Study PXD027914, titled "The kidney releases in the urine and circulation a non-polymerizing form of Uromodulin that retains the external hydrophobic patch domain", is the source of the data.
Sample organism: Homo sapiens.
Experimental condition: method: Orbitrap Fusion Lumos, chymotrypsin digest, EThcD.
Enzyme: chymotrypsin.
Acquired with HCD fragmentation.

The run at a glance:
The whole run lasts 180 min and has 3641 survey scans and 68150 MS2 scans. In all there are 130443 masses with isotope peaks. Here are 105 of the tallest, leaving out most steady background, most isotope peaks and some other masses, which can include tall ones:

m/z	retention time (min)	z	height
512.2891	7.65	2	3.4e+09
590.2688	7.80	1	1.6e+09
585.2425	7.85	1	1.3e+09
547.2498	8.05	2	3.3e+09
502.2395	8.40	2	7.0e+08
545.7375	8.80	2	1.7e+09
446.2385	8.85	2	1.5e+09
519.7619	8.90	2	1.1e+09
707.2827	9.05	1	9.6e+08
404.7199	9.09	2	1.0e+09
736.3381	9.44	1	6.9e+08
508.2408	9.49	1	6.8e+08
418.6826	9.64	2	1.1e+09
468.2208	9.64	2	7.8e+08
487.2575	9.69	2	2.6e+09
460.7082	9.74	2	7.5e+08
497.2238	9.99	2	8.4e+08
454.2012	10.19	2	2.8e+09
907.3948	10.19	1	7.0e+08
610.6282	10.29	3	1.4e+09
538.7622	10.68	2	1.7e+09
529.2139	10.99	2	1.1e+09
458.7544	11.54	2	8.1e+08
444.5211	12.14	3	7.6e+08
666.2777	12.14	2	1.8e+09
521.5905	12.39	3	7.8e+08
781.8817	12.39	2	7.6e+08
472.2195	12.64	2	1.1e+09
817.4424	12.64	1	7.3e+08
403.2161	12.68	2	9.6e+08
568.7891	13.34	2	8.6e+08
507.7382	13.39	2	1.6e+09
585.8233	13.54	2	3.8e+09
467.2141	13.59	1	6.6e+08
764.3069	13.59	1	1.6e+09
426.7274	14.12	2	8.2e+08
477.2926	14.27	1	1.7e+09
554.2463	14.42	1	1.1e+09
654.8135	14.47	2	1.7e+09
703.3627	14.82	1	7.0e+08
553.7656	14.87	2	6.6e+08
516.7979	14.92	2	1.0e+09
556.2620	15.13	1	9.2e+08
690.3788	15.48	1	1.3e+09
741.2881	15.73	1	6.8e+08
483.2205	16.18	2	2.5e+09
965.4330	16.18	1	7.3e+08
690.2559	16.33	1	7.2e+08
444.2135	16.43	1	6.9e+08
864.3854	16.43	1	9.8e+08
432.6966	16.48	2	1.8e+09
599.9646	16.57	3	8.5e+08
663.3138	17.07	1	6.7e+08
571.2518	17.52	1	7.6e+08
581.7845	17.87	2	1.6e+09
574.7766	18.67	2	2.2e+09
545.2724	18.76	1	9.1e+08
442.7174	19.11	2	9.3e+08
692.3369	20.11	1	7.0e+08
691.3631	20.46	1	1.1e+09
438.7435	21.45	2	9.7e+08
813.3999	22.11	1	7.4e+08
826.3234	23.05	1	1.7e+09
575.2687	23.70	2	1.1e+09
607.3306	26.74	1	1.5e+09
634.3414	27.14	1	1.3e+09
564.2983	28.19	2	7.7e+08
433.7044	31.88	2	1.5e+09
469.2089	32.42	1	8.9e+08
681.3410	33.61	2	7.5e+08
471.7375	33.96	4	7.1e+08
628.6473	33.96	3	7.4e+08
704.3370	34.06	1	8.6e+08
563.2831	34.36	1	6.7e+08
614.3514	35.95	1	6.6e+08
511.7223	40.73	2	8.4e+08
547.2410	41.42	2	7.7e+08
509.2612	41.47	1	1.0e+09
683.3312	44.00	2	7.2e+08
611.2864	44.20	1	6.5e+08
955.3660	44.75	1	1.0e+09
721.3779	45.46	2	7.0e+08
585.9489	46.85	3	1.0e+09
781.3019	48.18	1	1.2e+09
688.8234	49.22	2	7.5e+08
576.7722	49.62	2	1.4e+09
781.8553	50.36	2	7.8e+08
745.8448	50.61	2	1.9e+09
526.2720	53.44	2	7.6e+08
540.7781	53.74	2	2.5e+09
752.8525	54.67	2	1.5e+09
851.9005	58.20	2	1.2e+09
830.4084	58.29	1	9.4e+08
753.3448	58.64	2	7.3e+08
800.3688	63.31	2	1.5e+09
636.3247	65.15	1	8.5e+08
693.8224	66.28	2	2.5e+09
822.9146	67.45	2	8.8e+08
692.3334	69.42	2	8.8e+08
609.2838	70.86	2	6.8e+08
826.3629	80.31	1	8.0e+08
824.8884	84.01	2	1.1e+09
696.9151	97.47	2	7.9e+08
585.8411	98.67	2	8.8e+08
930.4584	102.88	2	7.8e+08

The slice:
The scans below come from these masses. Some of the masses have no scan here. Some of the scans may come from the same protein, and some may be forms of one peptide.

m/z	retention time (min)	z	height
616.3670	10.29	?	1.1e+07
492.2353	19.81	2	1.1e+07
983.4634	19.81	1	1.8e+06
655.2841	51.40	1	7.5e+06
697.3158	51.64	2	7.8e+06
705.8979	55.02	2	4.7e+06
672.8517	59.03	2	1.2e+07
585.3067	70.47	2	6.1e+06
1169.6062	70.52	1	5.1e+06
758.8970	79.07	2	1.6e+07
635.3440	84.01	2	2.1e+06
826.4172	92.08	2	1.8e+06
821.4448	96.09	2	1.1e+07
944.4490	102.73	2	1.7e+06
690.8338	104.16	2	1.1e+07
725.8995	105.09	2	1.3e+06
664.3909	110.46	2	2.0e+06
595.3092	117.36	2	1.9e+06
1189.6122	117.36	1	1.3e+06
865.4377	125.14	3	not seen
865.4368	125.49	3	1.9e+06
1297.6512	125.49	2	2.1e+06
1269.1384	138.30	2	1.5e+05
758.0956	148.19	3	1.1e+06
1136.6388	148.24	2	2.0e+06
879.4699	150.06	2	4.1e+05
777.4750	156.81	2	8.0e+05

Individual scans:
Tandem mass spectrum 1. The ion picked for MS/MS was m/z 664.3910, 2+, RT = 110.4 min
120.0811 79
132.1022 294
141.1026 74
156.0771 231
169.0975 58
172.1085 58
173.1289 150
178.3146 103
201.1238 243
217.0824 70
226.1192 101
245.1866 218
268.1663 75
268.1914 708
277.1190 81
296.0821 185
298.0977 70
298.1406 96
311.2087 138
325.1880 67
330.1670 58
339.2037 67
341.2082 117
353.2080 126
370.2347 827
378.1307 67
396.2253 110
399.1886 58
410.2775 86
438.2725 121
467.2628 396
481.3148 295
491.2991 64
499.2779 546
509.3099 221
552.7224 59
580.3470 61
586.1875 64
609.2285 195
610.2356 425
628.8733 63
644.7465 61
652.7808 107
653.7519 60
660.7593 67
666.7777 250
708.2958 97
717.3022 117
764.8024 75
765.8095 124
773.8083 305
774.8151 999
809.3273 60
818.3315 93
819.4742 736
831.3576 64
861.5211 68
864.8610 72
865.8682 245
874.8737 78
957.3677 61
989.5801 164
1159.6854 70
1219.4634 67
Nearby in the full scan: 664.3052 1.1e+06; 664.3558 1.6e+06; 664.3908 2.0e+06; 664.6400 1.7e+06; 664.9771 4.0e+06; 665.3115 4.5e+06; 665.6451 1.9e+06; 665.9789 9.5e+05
Assignments: 156.08 [y1] | 467.26 [y4] | 580.35 [y5] | 819.47 [y8] | 989.58 [y10] | 1159.69 [y12] | 628.87 [y13++] | 169.10 [b2] | 226.12 [b3] | 339.20 [b4] | 396.23 [b5] | 509.31 [b6] | 861.52 [b10] | 491.30 [b6-H2O] | 141.10 [a2] | 311.21 [a4] | 481.31 [a6] | 268.17 [internal PGL] | 325.19 [internal PGLG] | 438.27 [internal PGLGL]
Putative peptide: APGLGLPAALPTLH
Confidence: near certain
Not ruled out: none
From: Glutathione hydrolase 6 (GGT6, Q6P531)

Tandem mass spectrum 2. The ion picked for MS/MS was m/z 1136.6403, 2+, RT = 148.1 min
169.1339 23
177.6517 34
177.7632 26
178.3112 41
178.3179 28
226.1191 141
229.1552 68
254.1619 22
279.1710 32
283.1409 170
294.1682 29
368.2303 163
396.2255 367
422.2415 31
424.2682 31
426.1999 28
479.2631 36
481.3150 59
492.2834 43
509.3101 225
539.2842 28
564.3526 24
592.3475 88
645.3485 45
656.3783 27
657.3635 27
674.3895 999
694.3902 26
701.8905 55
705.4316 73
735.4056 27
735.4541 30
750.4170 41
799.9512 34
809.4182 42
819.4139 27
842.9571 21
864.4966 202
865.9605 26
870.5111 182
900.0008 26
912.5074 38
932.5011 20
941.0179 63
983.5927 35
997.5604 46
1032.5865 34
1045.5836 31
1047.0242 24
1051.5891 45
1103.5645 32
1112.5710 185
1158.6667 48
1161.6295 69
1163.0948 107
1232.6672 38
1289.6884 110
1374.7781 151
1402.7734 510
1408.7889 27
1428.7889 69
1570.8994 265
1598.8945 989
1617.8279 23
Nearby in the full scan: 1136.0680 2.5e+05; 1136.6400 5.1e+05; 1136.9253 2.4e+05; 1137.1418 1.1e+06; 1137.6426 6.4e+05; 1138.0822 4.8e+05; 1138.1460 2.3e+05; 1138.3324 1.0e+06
Assignments: 279.17 [y2] | 674.39 [y6] | 870.51 [y8] | 983.59 [y9] | 1408.79 [y13] | 1051.59 [y19++] | 424.27 [b4] | 735.45 [b7] | 864.50 [b8] | 1032.59 [b10] | 1161.63 [b11] | 1289.69 [b12] | 645.35 [b12++] | 1402.77 [b13] | 701.89 [b13++] | 750.42 [b14++] | 1598.89 [b15] | 799.95 [b15++] | 912.51 [b17++] | 941.02 [b18++] | 997.56 [b19++] | 657.36 [y6-NH3] | 932.50 [b18-NH3++] | 1045.58 [b20-NH3++] | 1374.78 [a13] | 1570.90 [a15] | 226.12 [internal PQ] | 254.16 [internal PR] | 283.14 [internal PQG] | 396.23 [internal PQGI] | 422.24 [internal PVPQ] | 426.20 [internal PAEQ] | 479.26 [internal PVPQG] | 509.31 [internal PQGIL] | 539.28 [internal PAEQL] | 592.35 [internal PVPQGI] | 694.39 [internal PRPTLE]
Putative peptide: AVPRPTLEPAEQLPVPQGILF
Confidence: near certain
Not ruled out: none
From: Glutathione hydrolase 6 (GGT6, Q6P531)

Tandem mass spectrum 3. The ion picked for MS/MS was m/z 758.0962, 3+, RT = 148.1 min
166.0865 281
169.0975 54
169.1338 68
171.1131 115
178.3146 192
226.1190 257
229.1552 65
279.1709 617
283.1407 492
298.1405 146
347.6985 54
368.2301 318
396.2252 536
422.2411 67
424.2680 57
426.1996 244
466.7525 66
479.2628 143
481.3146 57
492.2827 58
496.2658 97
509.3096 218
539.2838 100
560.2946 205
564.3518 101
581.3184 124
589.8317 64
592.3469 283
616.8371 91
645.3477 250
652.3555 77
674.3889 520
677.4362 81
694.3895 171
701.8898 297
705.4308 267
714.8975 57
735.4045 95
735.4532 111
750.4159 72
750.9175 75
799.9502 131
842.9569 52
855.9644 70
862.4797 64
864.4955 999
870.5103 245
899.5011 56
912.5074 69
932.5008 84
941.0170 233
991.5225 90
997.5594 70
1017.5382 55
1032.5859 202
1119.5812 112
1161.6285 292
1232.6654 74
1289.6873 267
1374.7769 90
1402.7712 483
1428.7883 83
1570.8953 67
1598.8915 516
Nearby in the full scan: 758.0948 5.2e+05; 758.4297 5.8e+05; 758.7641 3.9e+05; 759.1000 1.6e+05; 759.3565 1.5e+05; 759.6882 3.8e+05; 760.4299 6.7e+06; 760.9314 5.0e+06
Same neutral mass as scan 2, in a different charge state and at about the same time. Recurring here: scan 2's b15, b15++, b17++, b18++, b19++, y2, y6 and y8.
Assignments: 166.09 [y1] | 279.17 [y2] | 674.39 [y6] | 870.51 [y8] | 171.11 [b2] | 424.27 [b4] | 735.45 [b7] | 368.23 [b7++] | 864.50 [b8] | 1032.59 [b10] | 1161.63 [b11] | 581.32 [b11++] | 1289.69 [b12] | 645.35 [b12++] | 1402.77 [b13] | 701.89 [b13++] | 750.42 [b14++] | 1598.89 [b15] | 799.95 [b15++] | 912.51 [b17++] | 941.02 [b18++] | 997.56 [b19++] | 932.50 [b18-NH3++] | 1374.78 [a13] | 1570.90 [a15] | 169.10 [internal PA] | 226.12 [internal PQ] | 283.14 [internal PQG] | 298.14 [internal EPA] | 396.23 [internal PQGI] | 422.24 [internal PVPQ] | 426.20 [internal PAEQ] | 479.26 [internal PVPQG] | 509.31 [internal PQGIL] | 539.28 [internal PAEQL] | 592.35 [internal PVPQGI] | 694.39 [internal PRPTLE] | 750.92 [b14++ isotope]
Putative peptide: AVPRPTLEPAEQLPVPQGILF
Confidence: near certain
Not ruled out: none
From: Glutathione hydrolase 6 (GGT6, Q6P531)

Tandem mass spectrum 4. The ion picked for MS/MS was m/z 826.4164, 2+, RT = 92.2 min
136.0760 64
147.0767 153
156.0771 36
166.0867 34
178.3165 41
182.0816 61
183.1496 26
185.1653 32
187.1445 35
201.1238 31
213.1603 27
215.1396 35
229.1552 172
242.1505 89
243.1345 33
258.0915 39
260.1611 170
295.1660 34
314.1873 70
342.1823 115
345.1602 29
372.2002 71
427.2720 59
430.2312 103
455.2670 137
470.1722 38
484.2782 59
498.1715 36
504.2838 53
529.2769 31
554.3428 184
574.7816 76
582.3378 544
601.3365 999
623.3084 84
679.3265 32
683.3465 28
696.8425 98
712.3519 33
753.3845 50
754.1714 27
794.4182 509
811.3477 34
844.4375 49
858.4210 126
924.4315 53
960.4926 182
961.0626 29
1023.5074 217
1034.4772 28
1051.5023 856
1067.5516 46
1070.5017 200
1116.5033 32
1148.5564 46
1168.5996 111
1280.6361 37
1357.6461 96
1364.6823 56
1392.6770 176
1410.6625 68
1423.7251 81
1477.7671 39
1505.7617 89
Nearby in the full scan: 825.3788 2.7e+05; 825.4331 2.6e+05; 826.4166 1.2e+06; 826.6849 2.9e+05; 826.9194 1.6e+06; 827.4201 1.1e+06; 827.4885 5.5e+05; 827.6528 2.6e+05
Assignments: 147.08 [y1] | 260.16 [y2] | 504.28 [y4] | 601.34 [y5] | 858.42 [y7] | 1070.50 [y9] | 1280.64 [y11] | 372.20 [b4] | 582.34 [b6] | 794.42 [b8] | 1051.50 [b10] | 1148.56 [b11] | 574.78 [b11++] | 623.31 [b12++] | 1392.68 [b13] | 696.84 [b13++] | 1505.76 [b14] | 753.38 [b14++] | 242.15 [y2-H2O] | 243.13 [y2-NH3] | 1034.48 [b10-NH3] | 554.34 [a6] | 1023.51 [a10] | 1364.68 [a13] | 1477.77 [a14] | 258.09 [internal PC(+57.02)] | 342.18 [internal PPF] | 455.27 [internal PPFL] | 470.17 [internal PDPC(+57.02)] | 712.35 [internal PC(+57.02)PPFL]
Putative peptide: RSGAPIPDPC(+57.02)PPFLQ
Confidence: near certain
Not ruled out: none
From: Glutathione hydrolase 6 (GGT6, Q6P531)

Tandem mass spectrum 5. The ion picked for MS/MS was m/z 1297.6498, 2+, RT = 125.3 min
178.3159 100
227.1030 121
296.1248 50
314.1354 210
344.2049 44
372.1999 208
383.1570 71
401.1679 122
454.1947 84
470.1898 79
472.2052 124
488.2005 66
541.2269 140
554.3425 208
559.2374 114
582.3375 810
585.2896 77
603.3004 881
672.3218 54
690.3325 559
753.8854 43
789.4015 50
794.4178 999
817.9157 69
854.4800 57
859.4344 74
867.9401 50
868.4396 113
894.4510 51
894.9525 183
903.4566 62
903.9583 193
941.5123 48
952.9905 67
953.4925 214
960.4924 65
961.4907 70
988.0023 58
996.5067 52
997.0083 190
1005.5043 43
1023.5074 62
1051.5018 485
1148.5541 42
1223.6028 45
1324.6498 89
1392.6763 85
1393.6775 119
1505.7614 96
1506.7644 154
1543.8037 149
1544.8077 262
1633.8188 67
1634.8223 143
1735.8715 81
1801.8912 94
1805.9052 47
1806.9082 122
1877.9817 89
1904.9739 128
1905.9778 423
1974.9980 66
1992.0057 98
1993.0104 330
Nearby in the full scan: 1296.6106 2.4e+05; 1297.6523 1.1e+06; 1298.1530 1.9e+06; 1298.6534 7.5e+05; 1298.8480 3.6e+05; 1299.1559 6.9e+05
Against scan 4, the neutral mass is about 942.47 Da heavier. Recurring here: scan 4's b4, b6, b8, b10, b11, b13 and b14. Shifted by that mass: that scan's y5 to 1543.80 (y15 here).
Assignments: 603.30 [y6] | 690.33 [y7] | 789.40 [y8] | 961.49 [y10] | 1543.80 [y15] | 372.20 [b4] | 582.34 [b6] | 794.42 [b8] | 1051.50 [b10] | 1148.55 [b11] | 1392.68 [b13] | 1505.76 [b14] | 1633.82 [b15] | 867.94 [b16++] | 1805.91 [b17] | 903.46 [b17++] | 1904.97 [b18] | 952.99 [b18++] | 1992.01 [b19] | 996.51 [b19++] | 585.29 [y6-H2O] | 672.32 [y7-H2O] | 894.45 [b17-H2O++] | 988.00 [b19-NH3++] | 1223.60 [b24-NH3++] | 344.20 [a4] | 554.34 [a6] | 1023.51 [a10] | 227.10 [internal PE] | 296.12 [internal SPE-H2O] | 314.14 [internal SPE] | 401.17 [internal SPES] | 472.21 [internal PESSA] | 1393.68 [b13 isotope] | 1506.76 [b14 isotope] | 1544.81 [y15 isotope]
Putative peptide: RSGAPIPDPC(+57.02)PPFLQTAVSPESSAL
Confidence: near certain
Not ruled out: none
From: Glutathione hydrolase 6 (GGT6, Q6P531)

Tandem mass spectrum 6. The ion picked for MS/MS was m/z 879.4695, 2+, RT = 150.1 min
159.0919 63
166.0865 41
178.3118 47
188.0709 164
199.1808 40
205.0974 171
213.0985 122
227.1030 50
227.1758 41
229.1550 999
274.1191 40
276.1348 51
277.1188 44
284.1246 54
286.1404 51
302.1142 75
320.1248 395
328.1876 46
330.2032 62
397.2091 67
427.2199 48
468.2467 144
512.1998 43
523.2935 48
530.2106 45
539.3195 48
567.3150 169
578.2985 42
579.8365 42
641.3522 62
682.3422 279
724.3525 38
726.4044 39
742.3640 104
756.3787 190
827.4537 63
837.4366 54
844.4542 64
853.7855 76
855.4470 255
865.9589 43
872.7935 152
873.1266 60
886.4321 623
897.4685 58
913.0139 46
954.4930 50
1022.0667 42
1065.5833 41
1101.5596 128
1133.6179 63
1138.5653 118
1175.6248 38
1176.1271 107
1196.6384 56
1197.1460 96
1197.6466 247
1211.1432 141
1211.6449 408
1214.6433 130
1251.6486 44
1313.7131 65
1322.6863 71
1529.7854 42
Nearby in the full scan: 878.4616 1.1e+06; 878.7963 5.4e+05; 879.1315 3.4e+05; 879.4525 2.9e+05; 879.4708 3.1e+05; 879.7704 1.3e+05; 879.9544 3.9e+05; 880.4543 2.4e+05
Assignments: 229.16 [y2] | 330.20 [y3] | 897.47 [b9] | 954.49 [b10] | 1101.56 [b11] | 1214.64 [b12] | 1313.71 [b13] | 1529.79 [b15] | 427.22 [y4-H2O] | 1196.64 [b12-H2O] | 328.19 [internal LVD]
Putative peptide: VGPTTLAQEGFLVDTPL
Confidence: very likely
Not ruled out: none
From: Glutathione hydrolase 6 (GGT6, Q6P531)

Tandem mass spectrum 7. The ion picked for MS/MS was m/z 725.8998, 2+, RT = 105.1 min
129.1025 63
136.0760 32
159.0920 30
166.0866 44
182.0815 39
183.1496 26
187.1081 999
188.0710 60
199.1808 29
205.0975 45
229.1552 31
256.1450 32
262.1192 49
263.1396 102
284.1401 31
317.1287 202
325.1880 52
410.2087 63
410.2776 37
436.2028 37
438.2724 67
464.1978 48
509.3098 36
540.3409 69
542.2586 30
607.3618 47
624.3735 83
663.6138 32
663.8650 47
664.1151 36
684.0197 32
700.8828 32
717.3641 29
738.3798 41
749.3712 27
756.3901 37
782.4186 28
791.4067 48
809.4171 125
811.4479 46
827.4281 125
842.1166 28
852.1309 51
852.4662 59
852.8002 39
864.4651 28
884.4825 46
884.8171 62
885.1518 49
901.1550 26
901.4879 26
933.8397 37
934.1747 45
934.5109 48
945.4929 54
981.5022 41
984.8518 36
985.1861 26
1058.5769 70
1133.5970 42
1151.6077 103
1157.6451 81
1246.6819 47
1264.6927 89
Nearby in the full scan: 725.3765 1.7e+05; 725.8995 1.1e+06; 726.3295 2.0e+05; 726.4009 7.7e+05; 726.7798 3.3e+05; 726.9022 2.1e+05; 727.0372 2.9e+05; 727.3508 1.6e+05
Assignments: 187.11 [y2] | 624.37 [y7] | 542.26 [b6] | 756.39 [b8] | 827.43 [b9] | 981.50 [b11] | 1151.61 [b13] | 1264.69 [b14] | 738.38 [b8-H2O] | 809.42 [b9-H2O] | 1133.60 [b13-H2O] | 1246.68 [b14-H2O] | 325.19 [internal PGLG] | 438.27 [internal PGLGL]
Putative peptide: TSGPAQTLAPGLGLPA
Confidence: very likely
Not ruled out: none
From: Glutathione hydrolase 6 (GGT6, Q6P531)

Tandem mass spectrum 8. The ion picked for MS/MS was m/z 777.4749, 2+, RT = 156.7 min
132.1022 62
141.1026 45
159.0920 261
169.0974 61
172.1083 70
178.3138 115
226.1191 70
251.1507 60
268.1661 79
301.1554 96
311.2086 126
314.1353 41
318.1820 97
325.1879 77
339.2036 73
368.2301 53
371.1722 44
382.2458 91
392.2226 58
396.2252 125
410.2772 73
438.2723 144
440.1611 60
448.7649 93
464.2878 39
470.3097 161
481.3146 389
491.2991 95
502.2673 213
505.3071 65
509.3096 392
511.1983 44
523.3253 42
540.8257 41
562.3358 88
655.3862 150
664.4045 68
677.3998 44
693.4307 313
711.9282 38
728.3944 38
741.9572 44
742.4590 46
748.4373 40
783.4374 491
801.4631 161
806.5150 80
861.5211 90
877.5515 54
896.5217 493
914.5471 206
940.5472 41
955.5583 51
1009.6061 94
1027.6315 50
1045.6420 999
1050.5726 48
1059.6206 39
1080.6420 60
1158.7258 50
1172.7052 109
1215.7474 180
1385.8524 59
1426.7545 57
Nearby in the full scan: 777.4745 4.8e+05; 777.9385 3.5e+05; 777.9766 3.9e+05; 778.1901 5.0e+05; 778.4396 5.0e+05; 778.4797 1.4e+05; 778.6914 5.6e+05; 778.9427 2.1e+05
Compared with scan 1, the neutral mass is about 226.17 Da heavier. The peaks in common include that scan's b2, b3, b4, b5, b6 and b10. Moved by the same mass: scan 1's y1 to 382.25 (y3 here), y4 to 693.43 (y6 here), y5 to 806.52 (y7 here), y8 to 1045.64 (y10 here), y10 to 1215.75 (y12 here).
Assignments: 132.10 [y1] | 382.25 [y3] | 693.43 [y6] | 806.52 [y7] | 877.55 [y8] | 1045.64 [y10] | 523.33 [y10++] | 1158.73 [y11] | 1215.75 [y12] | 1385.85 [y14] | 741.96 [y15++] | 169.10 [b2] | 226.12 [b3] | 339.20 [b4] | 396.23 [b5] | 509.31 [b6] | 677.40 [b8] | 748.44 [b9] | 861.52 [b10] | 1059.62 [b12] | 1172.71 [b13] | 655.39 [b14++] | 711.93 [b15++] | 1027.63 [y10-H2O] | 491.30 [b6-H2O] | 141.10 [a2] | 311.21 [a4] | 368.23 [a5] | 481.31 [a6] | 251.15 [internal LH] | 268.17 [internal PGL] | 325.19 [internal PGLG] | 438.27 [internal PGLGL] | 562.34 [internal PTLHL] | 742.46 [y15++ isotope]
Putative peptide: APGLGLPAALPTLHLL
Confidence: near certain
Not ruled out: none
From: Glutathione hydrolase 6 (GGT6, Q6P531)
Likely interfering peptide: RVTIPTDLIASSGDIIKVSAAGKEALPSWL [z=4] - 318.18 [y2] | 470.31 [b4] | 502.27 [y4] | 783.44 [b7] | 896.52 [b8] | 1009.61 [b9] | 1080.64 [b10] | 1426.75 [b14]

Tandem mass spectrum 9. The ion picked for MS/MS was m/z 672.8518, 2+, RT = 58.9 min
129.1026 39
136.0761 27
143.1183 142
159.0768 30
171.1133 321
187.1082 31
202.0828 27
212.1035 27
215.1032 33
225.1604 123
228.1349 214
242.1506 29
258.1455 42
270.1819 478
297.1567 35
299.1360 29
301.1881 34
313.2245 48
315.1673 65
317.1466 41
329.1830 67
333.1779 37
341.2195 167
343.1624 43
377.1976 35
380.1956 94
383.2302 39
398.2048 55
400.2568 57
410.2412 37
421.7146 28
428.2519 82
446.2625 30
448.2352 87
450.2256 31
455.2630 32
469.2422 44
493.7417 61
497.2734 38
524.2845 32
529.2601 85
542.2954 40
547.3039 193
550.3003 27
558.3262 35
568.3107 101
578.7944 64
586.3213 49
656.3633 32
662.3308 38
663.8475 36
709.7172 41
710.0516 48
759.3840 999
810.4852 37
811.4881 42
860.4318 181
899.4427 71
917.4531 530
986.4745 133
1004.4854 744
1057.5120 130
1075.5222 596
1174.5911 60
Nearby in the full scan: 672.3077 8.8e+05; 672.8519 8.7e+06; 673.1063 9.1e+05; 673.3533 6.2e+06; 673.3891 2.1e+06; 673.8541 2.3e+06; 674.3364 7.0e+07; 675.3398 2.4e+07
Assignments: 377.20 [y3] | 448.24 [y4] | 547.30 [y5] | 662.33 [y6] | 759.38 [y7] | 380.20 [y7++] | 860.43 [y8] | 917.45 [y9] | 1004.49 [y10] | 1075.52 [y11] | 1174.59 [y12] | 171.11 [b2] | 270.18 [b3] | 341.22 [b4] | 428.25 [b5] | 586.32 [b7] | 421.71 [y8-H2O++] | 899.44 [y9-H2O] | 450.23 [y9-H2O++] | 986.47 [y10-H2O] | 493.74 [y10-H2O++] | 1057.51 [y11-H2O] | 529.26 [y11-H2O++] | 578.79 [y12-H2O++] | 410.24 [b5-H2O] | 568.31 [b7-H2O] | 143.12 [a2] | 313.22 [a4] | 400.26 [a5] | 558.33 [a7] | 663.85 [prec-H2O++] | 159.08 [internal AS] | 187.11 [internal DV-CO] | 215.10 [internal DV] | 258.15 [internal VAS] | 315.17 [internal VASG] | 317.15 [internal ASGT] | 343.16 [internal SGTP]
Putative peptide: GLVASGTPDVARAM
Confidence: near certain
Not ruled out: none
From: Glutathione hydrolase 6 (GGT6, Q6P531)

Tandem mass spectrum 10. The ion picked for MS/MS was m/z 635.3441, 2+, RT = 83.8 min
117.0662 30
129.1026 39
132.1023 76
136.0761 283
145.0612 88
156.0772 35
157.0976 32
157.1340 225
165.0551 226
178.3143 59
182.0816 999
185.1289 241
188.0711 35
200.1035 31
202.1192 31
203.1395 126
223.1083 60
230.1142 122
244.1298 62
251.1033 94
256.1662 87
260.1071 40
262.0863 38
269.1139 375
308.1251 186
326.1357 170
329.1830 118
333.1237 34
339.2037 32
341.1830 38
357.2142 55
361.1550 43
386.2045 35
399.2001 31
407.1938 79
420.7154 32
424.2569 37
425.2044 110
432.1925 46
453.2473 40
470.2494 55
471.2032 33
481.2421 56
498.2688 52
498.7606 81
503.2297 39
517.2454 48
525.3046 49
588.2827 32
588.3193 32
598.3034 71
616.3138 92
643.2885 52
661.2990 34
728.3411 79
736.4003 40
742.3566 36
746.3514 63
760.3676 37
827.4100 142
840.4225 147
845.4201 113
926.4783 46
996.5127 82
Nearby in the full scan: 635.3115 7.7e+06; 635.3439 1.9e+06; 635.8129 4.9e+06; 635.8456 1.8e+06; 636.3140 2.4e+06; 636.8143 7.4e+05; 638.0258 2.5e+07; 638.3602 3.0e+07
Assignments: 132.10 [y1] | 203.14 [y2] | 399.20 [b5] | 498.27 [b6] | 840.42 [b10] | 996.51 [b12] | 185.13 [y2-H2O] | 256.17 [y3-H2O] | 481.24 [b6-NH3]
Putative peptide: VAGGNVVDAGVGAAL
Confidence: very likely
Not ruled out: none
From: Glutathione hydrolase 6 (GGT6, Q6P531)

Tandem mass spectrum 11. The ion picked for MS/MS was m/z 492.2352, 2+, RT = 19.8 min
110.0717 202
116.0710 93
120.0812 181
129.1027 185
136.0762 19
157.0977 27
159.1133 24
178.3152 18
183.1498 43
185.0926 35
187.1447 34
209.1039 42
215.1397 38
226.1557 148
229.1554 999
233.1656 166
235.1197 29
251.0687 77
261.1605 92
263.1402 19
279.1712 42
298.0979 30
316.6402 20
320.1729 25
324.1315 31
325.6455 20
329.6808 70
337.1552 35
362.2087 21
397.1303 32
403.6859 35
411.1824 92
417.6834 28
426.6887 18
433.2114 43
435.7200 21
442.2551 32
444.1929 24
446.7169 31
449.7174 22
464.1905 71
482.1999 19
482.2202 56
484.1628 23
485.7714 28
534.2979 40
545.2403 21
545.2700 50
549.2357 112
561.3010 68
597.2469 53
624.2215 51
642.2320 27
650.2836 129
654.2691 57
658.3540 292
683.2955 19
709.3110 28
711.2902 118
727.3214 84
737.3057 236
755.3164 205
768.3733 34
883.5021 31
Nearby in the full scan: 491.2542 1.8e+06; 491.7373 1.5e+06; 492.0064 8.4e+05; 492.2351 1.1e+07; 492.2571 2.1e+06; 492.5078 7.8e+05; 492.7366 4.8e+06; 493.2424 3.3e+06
Assignments: 229.16 [y2] | 411.18 [b3] | 482.22 [b4] | 597.25 [b5] | 654.27 [b6] | 755.32 [b7] | 426.69 [b8++] | 737.31 [b7-H2O] | 417.68 [b8-H2O++] | 727.32 [a7] | 324.13 [internal HAD] | 484.16 [internal C(+57.02)HAD] | 110.07 [imm H]
Putative peptide: LC(+57.02)HADGTPL
Confidence: near certain
Not ruled out: none
From: Glutathione hydrolase 6 (GGT6, Q6P531)

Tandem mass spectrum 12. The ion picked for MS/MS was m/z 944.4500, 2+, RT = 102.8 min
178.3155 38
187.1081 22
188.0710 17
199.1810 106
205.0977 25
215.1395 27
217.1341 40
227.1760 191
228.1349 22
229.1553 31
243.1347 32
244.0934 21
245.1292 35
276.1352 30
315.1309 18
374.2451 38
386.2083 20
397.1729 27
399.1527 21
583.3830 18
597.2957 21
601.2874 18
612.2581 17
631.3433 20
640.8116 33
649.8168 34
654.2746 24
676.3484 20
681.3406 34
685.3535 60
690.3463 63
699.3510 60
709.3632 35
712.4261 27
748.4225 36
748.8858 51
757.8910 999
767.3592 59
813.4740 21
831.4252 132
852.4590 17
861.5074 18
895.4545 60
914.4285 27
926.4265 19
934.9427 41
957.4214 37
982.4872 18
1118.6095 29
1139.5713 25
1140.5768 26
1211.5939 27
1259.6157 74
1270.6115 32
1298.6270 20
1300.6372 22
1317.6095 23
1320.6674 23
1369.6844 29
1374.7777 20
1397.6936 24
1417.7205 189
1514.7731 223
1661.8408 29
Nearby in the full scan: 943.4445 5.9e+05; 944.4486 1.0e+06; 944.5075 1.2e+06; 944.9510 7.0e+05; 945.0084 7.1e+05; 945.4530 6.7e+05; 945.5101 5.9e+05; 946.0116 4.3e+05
Assignments: 205.10 [y1] | 276.14 [y2] | 852.46 [b8] | 1139.57 [b11] | 1270.61 [b12] | 1369.68 [b13] | 1140.58 [b11 isotope]
Putative peptide: GQKPNIDVTDAMVDQAW
Confidence: very likely
Not ruled out: none
From: Angiotensin-converting enzyme 2 (ACE2, Q9BYF1)

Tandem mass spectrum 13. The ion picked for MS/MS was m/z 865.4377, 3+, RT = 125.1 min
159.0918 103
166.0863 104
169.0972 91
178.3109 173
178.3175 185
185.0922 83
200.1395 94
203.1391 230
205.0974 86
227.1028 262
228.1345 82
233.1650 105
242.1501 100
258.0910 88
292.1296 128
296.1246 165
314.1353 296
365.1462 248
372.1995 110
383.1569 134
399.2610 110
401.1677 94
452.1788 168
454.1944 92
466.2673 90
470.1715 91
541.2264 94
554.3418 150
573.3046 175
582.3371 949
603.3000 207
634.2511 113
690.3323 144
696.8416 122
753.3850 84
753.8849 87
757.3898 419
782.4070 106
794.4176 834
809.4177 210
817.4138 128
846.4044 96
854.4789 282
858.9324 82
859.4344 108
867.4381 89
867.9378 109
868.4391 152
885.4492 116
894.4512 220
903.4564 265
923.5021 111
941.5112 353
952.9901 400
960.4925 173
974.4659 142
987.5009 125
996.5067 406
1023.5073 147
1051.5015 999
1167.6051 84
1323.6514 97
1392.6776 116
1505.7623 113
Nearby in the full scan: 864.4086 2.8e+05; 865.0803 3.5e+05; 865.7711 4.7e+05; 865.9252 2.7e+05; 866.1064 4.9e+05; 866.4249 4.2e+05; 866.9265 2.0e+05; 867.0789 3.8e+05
The same neutral mass as scan 5, in a different charge state and at about the same time. The peaks in common include that scan's b13, b14, b16++, b17++, b18++, b19++, y6 and y7.
Assignments: 203.14 [y2] | 603.30 [y6] | 690.33 [y7] | 372.20 [b4] | 582.34 [b6] | 794.42 [b8] | 1051.50 [b10] | 1392.68 [b13] | 696.84 [b13++] | 1505.76 [b14] | 753.39 [b14++] | 817.41 [b15++] | 867.94 [b16++] | 903.46 [b17++] | 952.99 [b18++] | 996.51 [b19++] | 858.93 [b16-H2O++] | 894.45 [b17-H2O++] | 987.50 [b19-H2O++] | 554.34 [a6] | 1023.51 [a10] | 859.43 [prec-H2O+++] | 169.10 [internal AP] | 185.09 [internal SP] | 227.10 [internal PE] | 242.15 [internal LQ] | 258.09 [internal PC(+57.02)] | 296.12 [internal SPE-H2O] | 314.14 [internal SPE] | 401.17 [internal SPES] | 470.17 [internal PDPC(+57.02)] | 753.88 [b14++ isotope] | 868.44 [b16++ isotope]
Putative peptide: RSGAPIPDPC(+57.02)PPFLQTAVSPESSAL
Confidence: near certain
Not ruled out: none
From: Glutathione hydrolase 6 (GGT6, Q6P531)

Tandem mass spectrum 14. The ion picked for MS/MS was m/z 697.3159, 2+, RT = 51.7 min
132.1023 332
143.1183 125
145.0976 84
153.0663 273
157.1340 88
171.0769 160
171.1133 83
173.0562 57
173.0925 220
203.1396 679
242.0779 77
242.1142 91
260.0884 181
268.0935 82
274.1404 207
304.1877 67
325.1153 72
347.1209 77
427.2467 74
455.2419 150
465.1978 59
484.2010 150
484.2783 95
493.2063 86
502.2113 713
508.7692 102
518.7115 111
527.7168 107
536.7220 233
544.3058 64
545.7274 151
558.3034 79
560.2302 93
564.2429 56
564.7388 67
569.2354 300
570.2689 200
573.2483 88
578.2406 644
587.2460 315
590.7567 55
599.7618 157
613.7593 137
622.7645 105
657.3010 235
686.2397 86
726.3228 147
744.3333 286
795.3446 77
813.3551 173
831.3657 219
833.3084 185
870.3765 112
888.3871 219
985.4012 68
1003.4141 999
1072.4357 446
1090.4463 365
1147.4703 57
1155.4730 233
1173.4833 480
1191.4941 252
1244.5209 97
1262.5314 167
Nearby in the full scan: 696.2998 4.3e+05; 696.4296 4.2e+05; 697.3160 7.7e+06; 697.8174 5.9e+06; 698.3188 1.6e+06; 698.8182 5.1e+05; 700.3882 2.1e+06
Assignments: 132.10 [y1] | 203.14 [y2] | 304.19 [y3] | 171.11 [b2] | 455.24 [b4] | 570.27 [b5] | 657.30 [b6] | 744.33 [b7] | 831.37 [b8] | 888.39 [b9] | 1003.41 [b10] | 502.21 [b10++] | 1090.45 [b11] | 545.73 [b11++] | 1191.49 [b12] | 1262.53 [b13] | 726.32 [b7-H2O] | 813.36 [b8-H2O] | 870.38 [b9-H2O] | 985.40 [b10-H2O] | 493.21 [b10-H2O++] | 1072.44 [b11-H2O] | 536.72 [b11-H2O++] | 1173.48 [b12-H2O] | 587.25 [b12-H2O++] | 1244.52 [b13-H2O] | 622.76 [b13-H2O++] | 143.12 [a2] | 427.25 [a4] | 145.10 [internal TA-CO] | 173.06 [internal GN(+0.98)] | 173.09 [internal TA] | 242.08 [internal SGN(+0.98)-H2O] | 260.09 [internal SGN(+0.98)] | 347.12 [internal SSGN(+0.98)]
Putative peptide: GLFHDSSSGN(+0.98)STAL
Confidence: near certain
Not ruled out: none
From: Glutathione hydrolase 6 (GGT6, Q6P531)

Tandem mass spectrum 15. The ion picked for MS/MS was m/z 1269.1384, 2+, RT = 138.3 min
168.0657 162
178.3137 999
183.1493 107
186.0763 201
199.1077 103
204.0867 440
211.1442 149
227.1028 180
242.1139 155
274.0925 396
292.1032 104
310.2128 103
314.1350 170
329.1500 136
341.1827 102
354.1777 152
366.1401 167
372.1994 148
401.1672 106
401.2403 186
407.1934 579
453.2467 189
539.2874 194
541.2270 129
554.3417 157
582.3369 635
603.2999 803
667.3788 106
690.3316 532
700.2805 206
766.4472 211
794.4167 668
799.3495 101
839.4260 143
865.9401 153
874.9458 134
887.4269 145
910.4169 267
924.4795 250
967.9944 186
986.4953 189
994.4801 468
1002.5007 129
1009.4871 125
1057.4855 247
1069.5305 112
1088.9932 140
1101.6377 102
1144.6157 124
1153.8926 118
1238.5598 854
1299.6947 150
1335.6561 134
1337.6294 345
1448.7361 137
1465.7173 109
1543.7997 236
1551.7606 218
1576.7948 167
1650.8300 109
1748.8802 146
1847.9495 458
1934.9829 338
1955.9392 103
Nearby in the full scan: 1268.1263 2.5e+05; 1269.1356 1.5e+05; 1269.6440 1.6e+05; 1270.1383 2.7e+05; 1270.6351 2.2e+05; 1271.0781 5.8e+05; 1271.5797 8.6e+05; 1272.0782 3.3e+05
Compared with scan 5, this peptide measures about 57.02 Da lighter. Shared peaks include that scan's b4, b6, b8, y6, y7 and y15. Shifted by that mass, divided by the ion's charge: scan 5's b10 to 994.48, b13 to 1335.66, b14 to 1448.74, b15 to 1576.79, b16++ to 839.43.
Assignments: 603.30 [y6] | 690.33 [y7] | 1543.80 [y15] | 1955.94 [y19] | 372.20 [b4] | 582.34 [b6] | 794.42 [b8] | 994.48 [b10] | 1335.66 [b13] | 1448.74 [b14] | 1576.79 [b15] | 839.43 [b16++] | 1748.88 [b17] | 874.95 [b17++] | 1847.95 [b18] | 924.48 [b18++] | 1934.98 [b19] | 967.99 [b19++] | 865.94 [b17-H2O++] | 554.34 [a6] | 314.14 [internal SPE] | 401.17 [internal SPES]
Putative peptide: RSGAPIPDPCPPFLQTAVSPESSAL
Confidence: very likely
Not ruled out: none
From: Glutathione hydrolase 6 (GGT6, Q6P531)

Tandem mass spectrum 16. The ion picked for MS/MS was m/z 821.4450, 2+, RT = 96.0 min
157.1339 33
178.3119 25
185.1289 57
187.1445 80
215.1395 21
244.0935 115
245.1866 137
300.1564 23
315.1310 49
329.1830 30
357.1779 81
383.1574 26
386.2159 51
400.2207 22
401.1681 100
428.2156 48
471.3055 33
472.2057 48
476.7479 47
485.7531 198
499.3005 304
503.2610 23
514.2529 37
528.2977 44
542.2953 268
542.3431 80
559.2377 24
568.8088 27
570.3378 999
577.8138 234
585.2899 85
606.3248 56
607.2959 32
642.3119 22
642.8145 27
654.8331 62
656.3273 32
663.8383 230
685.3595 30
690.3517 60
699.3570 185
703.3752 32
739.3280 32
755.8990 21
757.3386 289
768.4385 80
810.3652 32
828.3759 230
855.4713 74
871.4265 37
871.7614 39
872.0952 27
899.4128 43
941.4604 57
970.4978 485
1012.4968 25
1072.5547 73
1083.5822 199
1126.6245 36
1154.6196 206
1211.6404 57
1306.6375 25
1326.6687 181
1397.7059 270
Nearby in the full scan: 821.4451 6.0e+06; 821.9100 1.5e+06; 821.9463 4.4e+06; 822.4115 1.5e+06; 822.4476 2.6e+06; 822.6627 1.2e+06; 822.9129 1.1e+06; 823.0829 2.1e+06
Assignments: 245.19 [y2] | 1072.55 [y11] | 386.22 [b4] | 499.30 [b5] | 570.34 [b6] | 768.44 [b8] | 855.47 [b9] | 970.50 [b10] | 485.75 [b10++] | 1083.58 [b11] | 542.30 [b11++] | 1154.62 [b12] | 577.81 [b12++] | 1211.64 [b13] | 606.32 [b13++] | 1326.67 [b14] | 663.84 [b14++] | 1397.71 [b15] | 699.36 [b15++] | 755.90 [b16++] | 476.75 [b10-H2O++] | 568.81 [b12-H2O++] | 654.83 [b14-H2O++] | 690.35 [b15-H2O++] | 471.31 [a5] | 542.34 [a6] | 1126.62 [a12] | 157.13 [internal AL-CO] | 185.13 [internal AL] | 244.09 [internal AGD] | 300.16 [internal DLA] | 315.13 [internal AGDA] | 357.18 [internal APTS] | 401.17 [internal PTSD] | 514.25 [internal PTSDL] | 585.29 [internal PTSDLA]
Putative peptide: RSAALAPTSDLAGDALL
Confidence: near certain
Not ruled out: none
From: Glutathione hydrolase 6 (GGT6, Q6P531)

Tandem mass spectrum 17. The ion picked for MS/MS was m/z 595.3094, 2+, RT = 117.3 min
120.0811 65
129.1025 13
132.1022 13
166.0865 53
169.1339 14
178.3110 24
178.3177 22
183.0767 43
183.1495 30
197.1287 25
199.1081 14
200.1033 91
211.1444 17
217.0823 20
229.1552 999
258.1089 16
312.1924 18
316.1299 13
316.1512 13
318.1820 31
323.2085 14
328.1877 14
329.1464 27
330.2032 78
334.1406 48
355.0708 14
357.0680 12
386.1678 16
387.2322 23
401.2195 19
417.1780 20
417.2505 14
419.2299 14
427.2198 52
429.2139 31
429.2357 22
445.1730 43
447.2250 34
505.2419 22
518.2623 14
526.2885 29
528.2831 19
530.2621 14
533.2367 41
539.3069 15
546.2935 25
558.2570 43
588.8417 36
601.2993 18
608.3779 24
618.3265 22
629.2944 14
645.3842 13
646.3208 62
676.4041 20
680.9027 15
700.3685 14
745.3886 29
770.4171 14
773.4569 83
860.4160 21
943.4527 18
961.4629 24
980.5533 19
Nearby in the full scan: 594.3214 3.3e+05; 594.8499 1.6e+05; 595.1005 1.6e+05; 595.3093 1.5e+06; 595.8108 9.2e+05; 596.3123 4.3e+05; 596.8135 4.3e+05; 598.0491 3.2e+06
Against scan 6, this peptide measures about 568.32 Da lighter. Recurring here: that scan's y2 and y3. Shifted by that mass: that scan's b9 to 329.15 (b3 here), b10 to 386.17 (b4 here), b11 to 533.24 (b5 here), b12 to 646.32 (b6 here), b13 to 745.39 (b7 here).
Assignments: 132.10 [y1] | 229.16 [y2] | 330.20 [y3] | 200.10 [b2] | 329.15 [b3] | 386.17 [b4] | 533.24 [b5] | 646.32 [b6] | 745.39 [b7] | 860.42 [b8] | 961.46 [b9] | 211.14 [y2-H2O] | 312.19 [y3-H2O] | 427.22 [y4-H2O] | 526.29 [y5-H2O] | 183.08 [b2-NH3] | 629.29 [b6-NH3] | 943.45 [b9-H2O] | 505.24 [a5] | 618.33 [a6] | 199.11 [internal TP] | 217.08 [internal DT] | 258.11 [internal QE] | 316.13 [internal EGF-H2O] | 316.15 [internal VDT] | 318.18 [internal GFL] | 328.19 [internal LVD] | 334.14 [internal EGF] | 417.25 [internal GFLV] | 429.24 [internal LVDT] | 447.23 [internal EGFL] | 120.08 [imm F]
Putative peptide: AQEGFLVDTPL
Confidence: near certain
Not ruled out: none
From: Glutathione hydrolase 6 (GGT6, Q6P531)

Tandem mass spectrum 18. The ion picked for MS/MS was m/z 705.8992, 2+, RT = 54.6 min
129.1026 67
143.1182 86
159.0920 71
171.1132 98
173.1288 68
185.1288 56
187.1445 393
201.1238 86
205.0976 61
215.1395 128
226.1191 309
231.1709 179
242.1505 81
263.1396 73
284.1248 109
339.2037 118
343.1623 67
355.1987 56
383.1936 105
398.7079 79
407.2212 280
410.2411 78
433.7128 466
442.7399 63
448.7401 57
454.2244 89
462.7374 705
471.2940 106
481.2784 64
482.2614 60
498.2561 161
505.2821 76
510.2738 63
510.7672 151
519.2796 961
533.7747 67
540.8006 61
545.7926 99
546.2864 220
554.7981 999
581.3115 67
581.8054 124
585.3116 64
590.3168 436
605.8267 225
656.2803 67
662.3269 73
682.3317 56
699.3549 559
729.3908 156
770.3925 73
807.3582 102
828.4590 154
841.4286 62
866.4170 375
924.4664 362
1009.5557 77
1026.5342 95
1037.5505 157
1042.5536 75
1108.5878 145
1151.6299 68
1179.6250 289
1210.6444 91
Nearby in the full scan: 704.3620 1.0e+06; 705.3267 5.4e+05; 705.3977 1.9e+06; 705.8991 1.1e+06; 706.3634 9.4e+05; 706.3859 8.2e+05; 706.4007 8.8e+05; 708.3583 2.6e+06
Assignments: 231.17 [y2] | 585.31 [b7] | 699.35 [b8] | 398.71 [b9++] | 924.47 [b10] | 462.74 [b10++] | 1037.55 [b11] | 519.28 [b11++] | 1108.59 [b12] | 554.80 [b12++] | 1179.63 [b13] | 590.32 [b13++] | 682.33 [b8-NH3] | 454.22 [b10-NH3++] | 510.27 [b11-H2O++] | 510.77 [b11-NH3++] | 545.79 [b12-H2O++] | 546.29 [b12-NH3++] | 581.31 [b13-H2O++] | 581.81 [b13-NH3++] | 1009.56 [a11] | 1151.63 [a13] | 143.12 [internal AV-CO] | 171.11 [internal AV] | 185.13 [internal LA] | 226.12 [internal PQ] | 242.15 [internal QL] | 339.20 [internal PQL] | 410.24 [internal PQLA] | 481.28 [internal PQLAA]
Putative peptide: GAGARATNPQLAAVL with an M+1 precursor
Confidence: near certain
Not ruled out: none
From: Glutathione hydrolase 6 (GGT6, Q6P531)

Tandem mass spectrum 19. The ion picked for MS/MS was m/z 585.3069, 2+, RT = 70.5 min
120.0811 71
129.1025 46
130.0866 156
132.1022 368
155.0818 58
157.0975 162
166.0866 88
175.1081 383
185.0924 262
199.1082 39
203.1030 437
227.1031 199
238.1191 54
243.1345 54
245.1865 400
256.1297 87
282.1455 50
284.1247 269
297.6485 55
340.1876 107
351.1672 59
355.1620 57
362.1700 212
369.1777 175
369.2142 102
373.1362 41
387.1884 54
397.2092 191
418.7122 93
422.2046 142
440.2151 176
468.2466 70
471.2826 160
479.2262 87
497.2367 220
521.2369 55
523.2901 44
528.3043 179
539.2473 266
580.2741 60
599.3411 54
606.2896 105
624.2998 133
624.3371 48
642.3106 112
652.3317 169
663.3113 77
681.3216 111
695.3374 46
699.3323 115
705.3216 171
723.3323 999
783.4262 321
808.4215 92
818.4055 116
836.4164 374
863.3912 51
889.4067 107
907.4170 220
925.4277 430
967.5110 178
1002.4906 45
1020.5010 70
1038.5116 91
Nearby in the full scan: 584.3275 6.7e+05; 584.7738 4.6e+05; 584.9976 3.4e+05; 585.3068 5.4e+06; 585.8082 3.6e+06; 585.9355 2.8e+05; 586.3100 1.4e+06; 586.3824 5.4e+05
Assignments: 132.10 [y1] | 245.19 [y2] | 471.28 [y4] | 528.30 [y5] | 599.34 [y6] | 783.43 [y8] | 967.51 [y10] | 203.10 [b2] | 387.19 [b4] | 642.31 [b7] | 699.33 [b8] | 925.43 [b10] | 1038.51 [b11] | 185.09 [b2-H2O] | 282.15 [b3-H2O] | 369.18 [b4-H2O] | 624.30 [b7-H2O] | 681.32 [b8-H2O] | 907.42 [b10-H2O] | 1020.50 [b11-H2O] | 175.11 [a2] | 155.08 [internal GP] | 199.11 [internal TP] | 227.10 [internal PE] | 238.12 [internal PSA-H2O] | 243.13 [internal EL] | 256.13 [internal PSA] | 284.12 [internal GPE] | 340.19 [internal PEL] | 355.16 [internal AGPE] | 397.21 [internal GPEL] | 440.22 [internal PSPSA] | 497.24 [internal PSPSAG] | 539.25 [internal PSAGPE]
Putative peptide: TTPSPSAGPELL
Confidence: near certain
Not ruled out: none
From: Glutathione hydrolase 6 (GGT6, Q6P531)

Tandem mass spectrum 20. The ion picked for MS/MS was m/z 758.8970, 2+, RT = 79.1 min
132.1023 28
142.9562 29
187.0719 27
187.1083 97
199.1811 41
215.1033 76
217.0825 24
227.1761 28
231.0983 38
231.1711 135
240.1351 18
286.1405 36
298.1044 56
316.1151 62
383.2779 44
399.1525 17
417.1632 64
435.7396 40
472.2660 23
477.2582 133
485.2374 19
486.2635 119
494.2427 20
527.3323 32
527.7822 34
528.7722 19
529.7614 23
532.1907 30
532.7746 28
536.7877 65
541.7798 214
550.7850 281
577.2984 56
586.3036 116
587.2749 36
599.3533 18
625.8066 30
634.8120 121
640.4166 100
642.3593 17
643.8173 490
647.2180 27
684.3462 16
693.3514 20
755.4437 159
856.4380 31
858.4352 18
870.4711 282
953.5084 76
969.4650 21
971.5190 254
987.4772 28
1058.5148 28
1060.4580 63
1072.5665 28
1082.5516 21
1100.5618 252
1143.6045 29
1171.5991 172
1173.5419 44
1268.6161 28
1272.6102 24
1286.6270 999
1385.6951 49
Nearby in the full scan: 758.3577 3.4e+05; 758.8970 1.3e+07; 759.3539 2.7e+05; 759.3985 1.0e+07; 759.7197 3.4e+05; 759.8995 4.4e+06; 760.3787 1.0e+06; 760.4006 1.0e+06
Assignments: 132.10 [y1] | 231.17 [y2] | 227.18 [b2] | 383.28 [b3] | 527.33 [b5] | 640.42 [b6] | 755.44 [b7] | 870.47 [b8] | 435.74 [b8++] | 971.52 [b9] | 486.26 [b9++] | 1100.56 [b10] | 550.79 [b10++] | 1171.60 [b11] | 586.30 [b11++] | 1286.63 [b12] | 643.82 [b12++] | 1385.70 [b13] | 693.35 [b13++] | 1272.61 [y12-H2O] | 953.51 [b9-H2O] | 477.26 [b9-H2O++] | 1082.55 [b10-H2O] | 541.78 [b10-H2O++] | 577.30 [b11-H2O++] | 1268.62 [b12-H2O] | 634.81 [b12-H2O++] | 684.35 [b13-H2O++] | 199.18 [a2] | 1072.57 [a10] | 1143.60 [a11] | 187.07 [internal AD] | 187.11 [internal DV-CO] | 215.10 [internal DV] | 217.08 [internal DT] | 231.10 [internal TE] | 286.14 [internal ADV] | 298.10 [internal EAD-H2O] | 316.12 [internal EAD] | 417.16 [internal DTEA]
Putative peptide: ILRGSLDDTEADVL
Confidence: near certain
Not ruled out: none
From: Glutathione hydrolase 6 (GGT6, Q6P531)

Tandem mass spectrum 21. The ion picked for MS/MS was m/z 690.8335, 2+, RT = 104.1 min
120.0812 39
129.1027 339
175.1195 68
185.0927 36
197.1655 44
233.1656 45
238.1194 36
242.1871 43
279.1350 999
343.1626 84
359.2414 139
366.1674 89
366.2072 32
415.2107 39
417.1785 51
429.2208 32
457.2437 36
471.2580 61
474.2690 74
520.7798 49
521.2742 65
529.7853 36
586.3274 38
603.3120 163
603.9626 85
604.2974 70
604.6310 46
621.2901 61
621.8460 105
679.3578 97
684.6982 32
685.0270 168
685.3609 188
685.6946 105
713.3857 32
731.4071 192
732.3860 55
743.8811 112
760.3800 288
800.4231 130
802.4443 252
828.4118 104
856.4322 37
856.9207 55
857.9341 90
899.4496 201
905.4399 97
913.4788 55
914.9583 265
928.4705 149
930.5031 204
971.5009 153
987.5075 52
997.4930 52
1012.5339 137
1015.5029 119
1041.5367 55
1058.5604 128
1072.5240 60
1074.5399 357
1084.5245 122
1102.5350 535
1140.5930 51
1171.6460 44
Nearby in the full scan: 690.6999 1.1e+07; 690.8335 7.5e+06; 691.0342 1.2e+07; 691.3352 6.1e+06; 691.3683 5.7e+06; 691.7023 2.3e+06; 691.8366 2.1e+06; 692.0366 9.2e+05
Assignments: none made
Putative peptide: no reliable match

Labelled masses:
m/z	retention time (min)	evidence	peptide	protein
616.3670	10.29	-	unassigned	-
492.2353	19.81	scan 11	LC(+57.02)HADGTPL	GGT6
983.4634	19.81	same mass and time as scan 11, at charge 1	LC(+57.02)HADGTPL	GGT6
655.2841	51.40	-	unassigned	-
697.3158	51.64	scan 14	GLFHDSSSGN(+0.98)STAL	GGT6
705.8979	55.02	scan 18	GAGARATNPQLAAVL with an M+1 precursor	GGT6
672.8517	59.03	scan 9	GLVASGTPDVARAM	GGT6
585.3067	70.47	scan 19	TTPSPSAGPELL	GGT6
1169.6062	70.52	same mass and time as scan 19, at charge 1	TTPSPSAGPELL	GGT6
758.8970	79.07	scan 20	ILRGSLDDTEADVL	GGT6
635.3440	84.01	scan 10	VAGGNVVDAGVGAAL	GGT6
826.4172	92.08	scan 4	RSGAPIPDPC(+57.02)PPFLQ	GGT6
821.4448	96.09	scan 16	RSAALAPTSDLAGDALL	GGT6
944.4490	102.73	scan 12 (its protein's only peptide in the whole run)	GQKPNIDVTDAMVDQAW	ACE2 (rests on one peptide)
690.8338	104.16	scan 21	unassigned	-
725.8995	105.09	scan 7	TSGPAQTLAPGLGLPA	GGT6
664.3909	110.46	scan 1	APGLGLPAALPTLH	GGT6
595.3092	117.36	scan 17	AQEGFLVDTPL	GGT6
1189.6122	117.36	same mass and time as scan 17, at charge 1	AQEGFLVDTPL	GGT6
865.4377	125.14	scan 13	RSGAPIPDPC(+57.02)PPFLQTAVSPESSAL	GGT6
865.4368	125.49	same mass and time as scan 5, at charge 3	RSGAPIPDPC(+57.02)PPFLQTAVSPESSAL	GGT6
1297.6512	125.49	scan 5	RSGAPIPDPC(+57.02)PPFLQTAVSPESSAL	GGT6
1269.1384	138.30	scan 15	RSGAPIPDPCPPFLQTAVSPESSAL	GGT6
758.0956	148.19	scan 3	AVPRPTLEPAEQLPVPQGILF	GGT6
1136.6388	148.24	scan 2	AVPRPTLEPAEQLPVPQGILF	GGT6
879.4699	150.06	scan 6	VGPTTLAQEGFLVDTPL	GGT6
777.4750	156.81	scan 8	APGLGLPAALPTLHLL	GGT6

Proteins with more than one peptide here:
- Scans 1, 2, 3, 4, 5, 6, 7, 8, 9, 10, 11, 13, 14, 15, 16, 17, 18, 19 and 20: 16 peptides of Glutathione hydrolase 6 (GGT6, Q6P531). These scans cover residues 120-134, 152-189, 203-219, 235-275, 289-321, 329-353 and 403-430 of its 493 residues.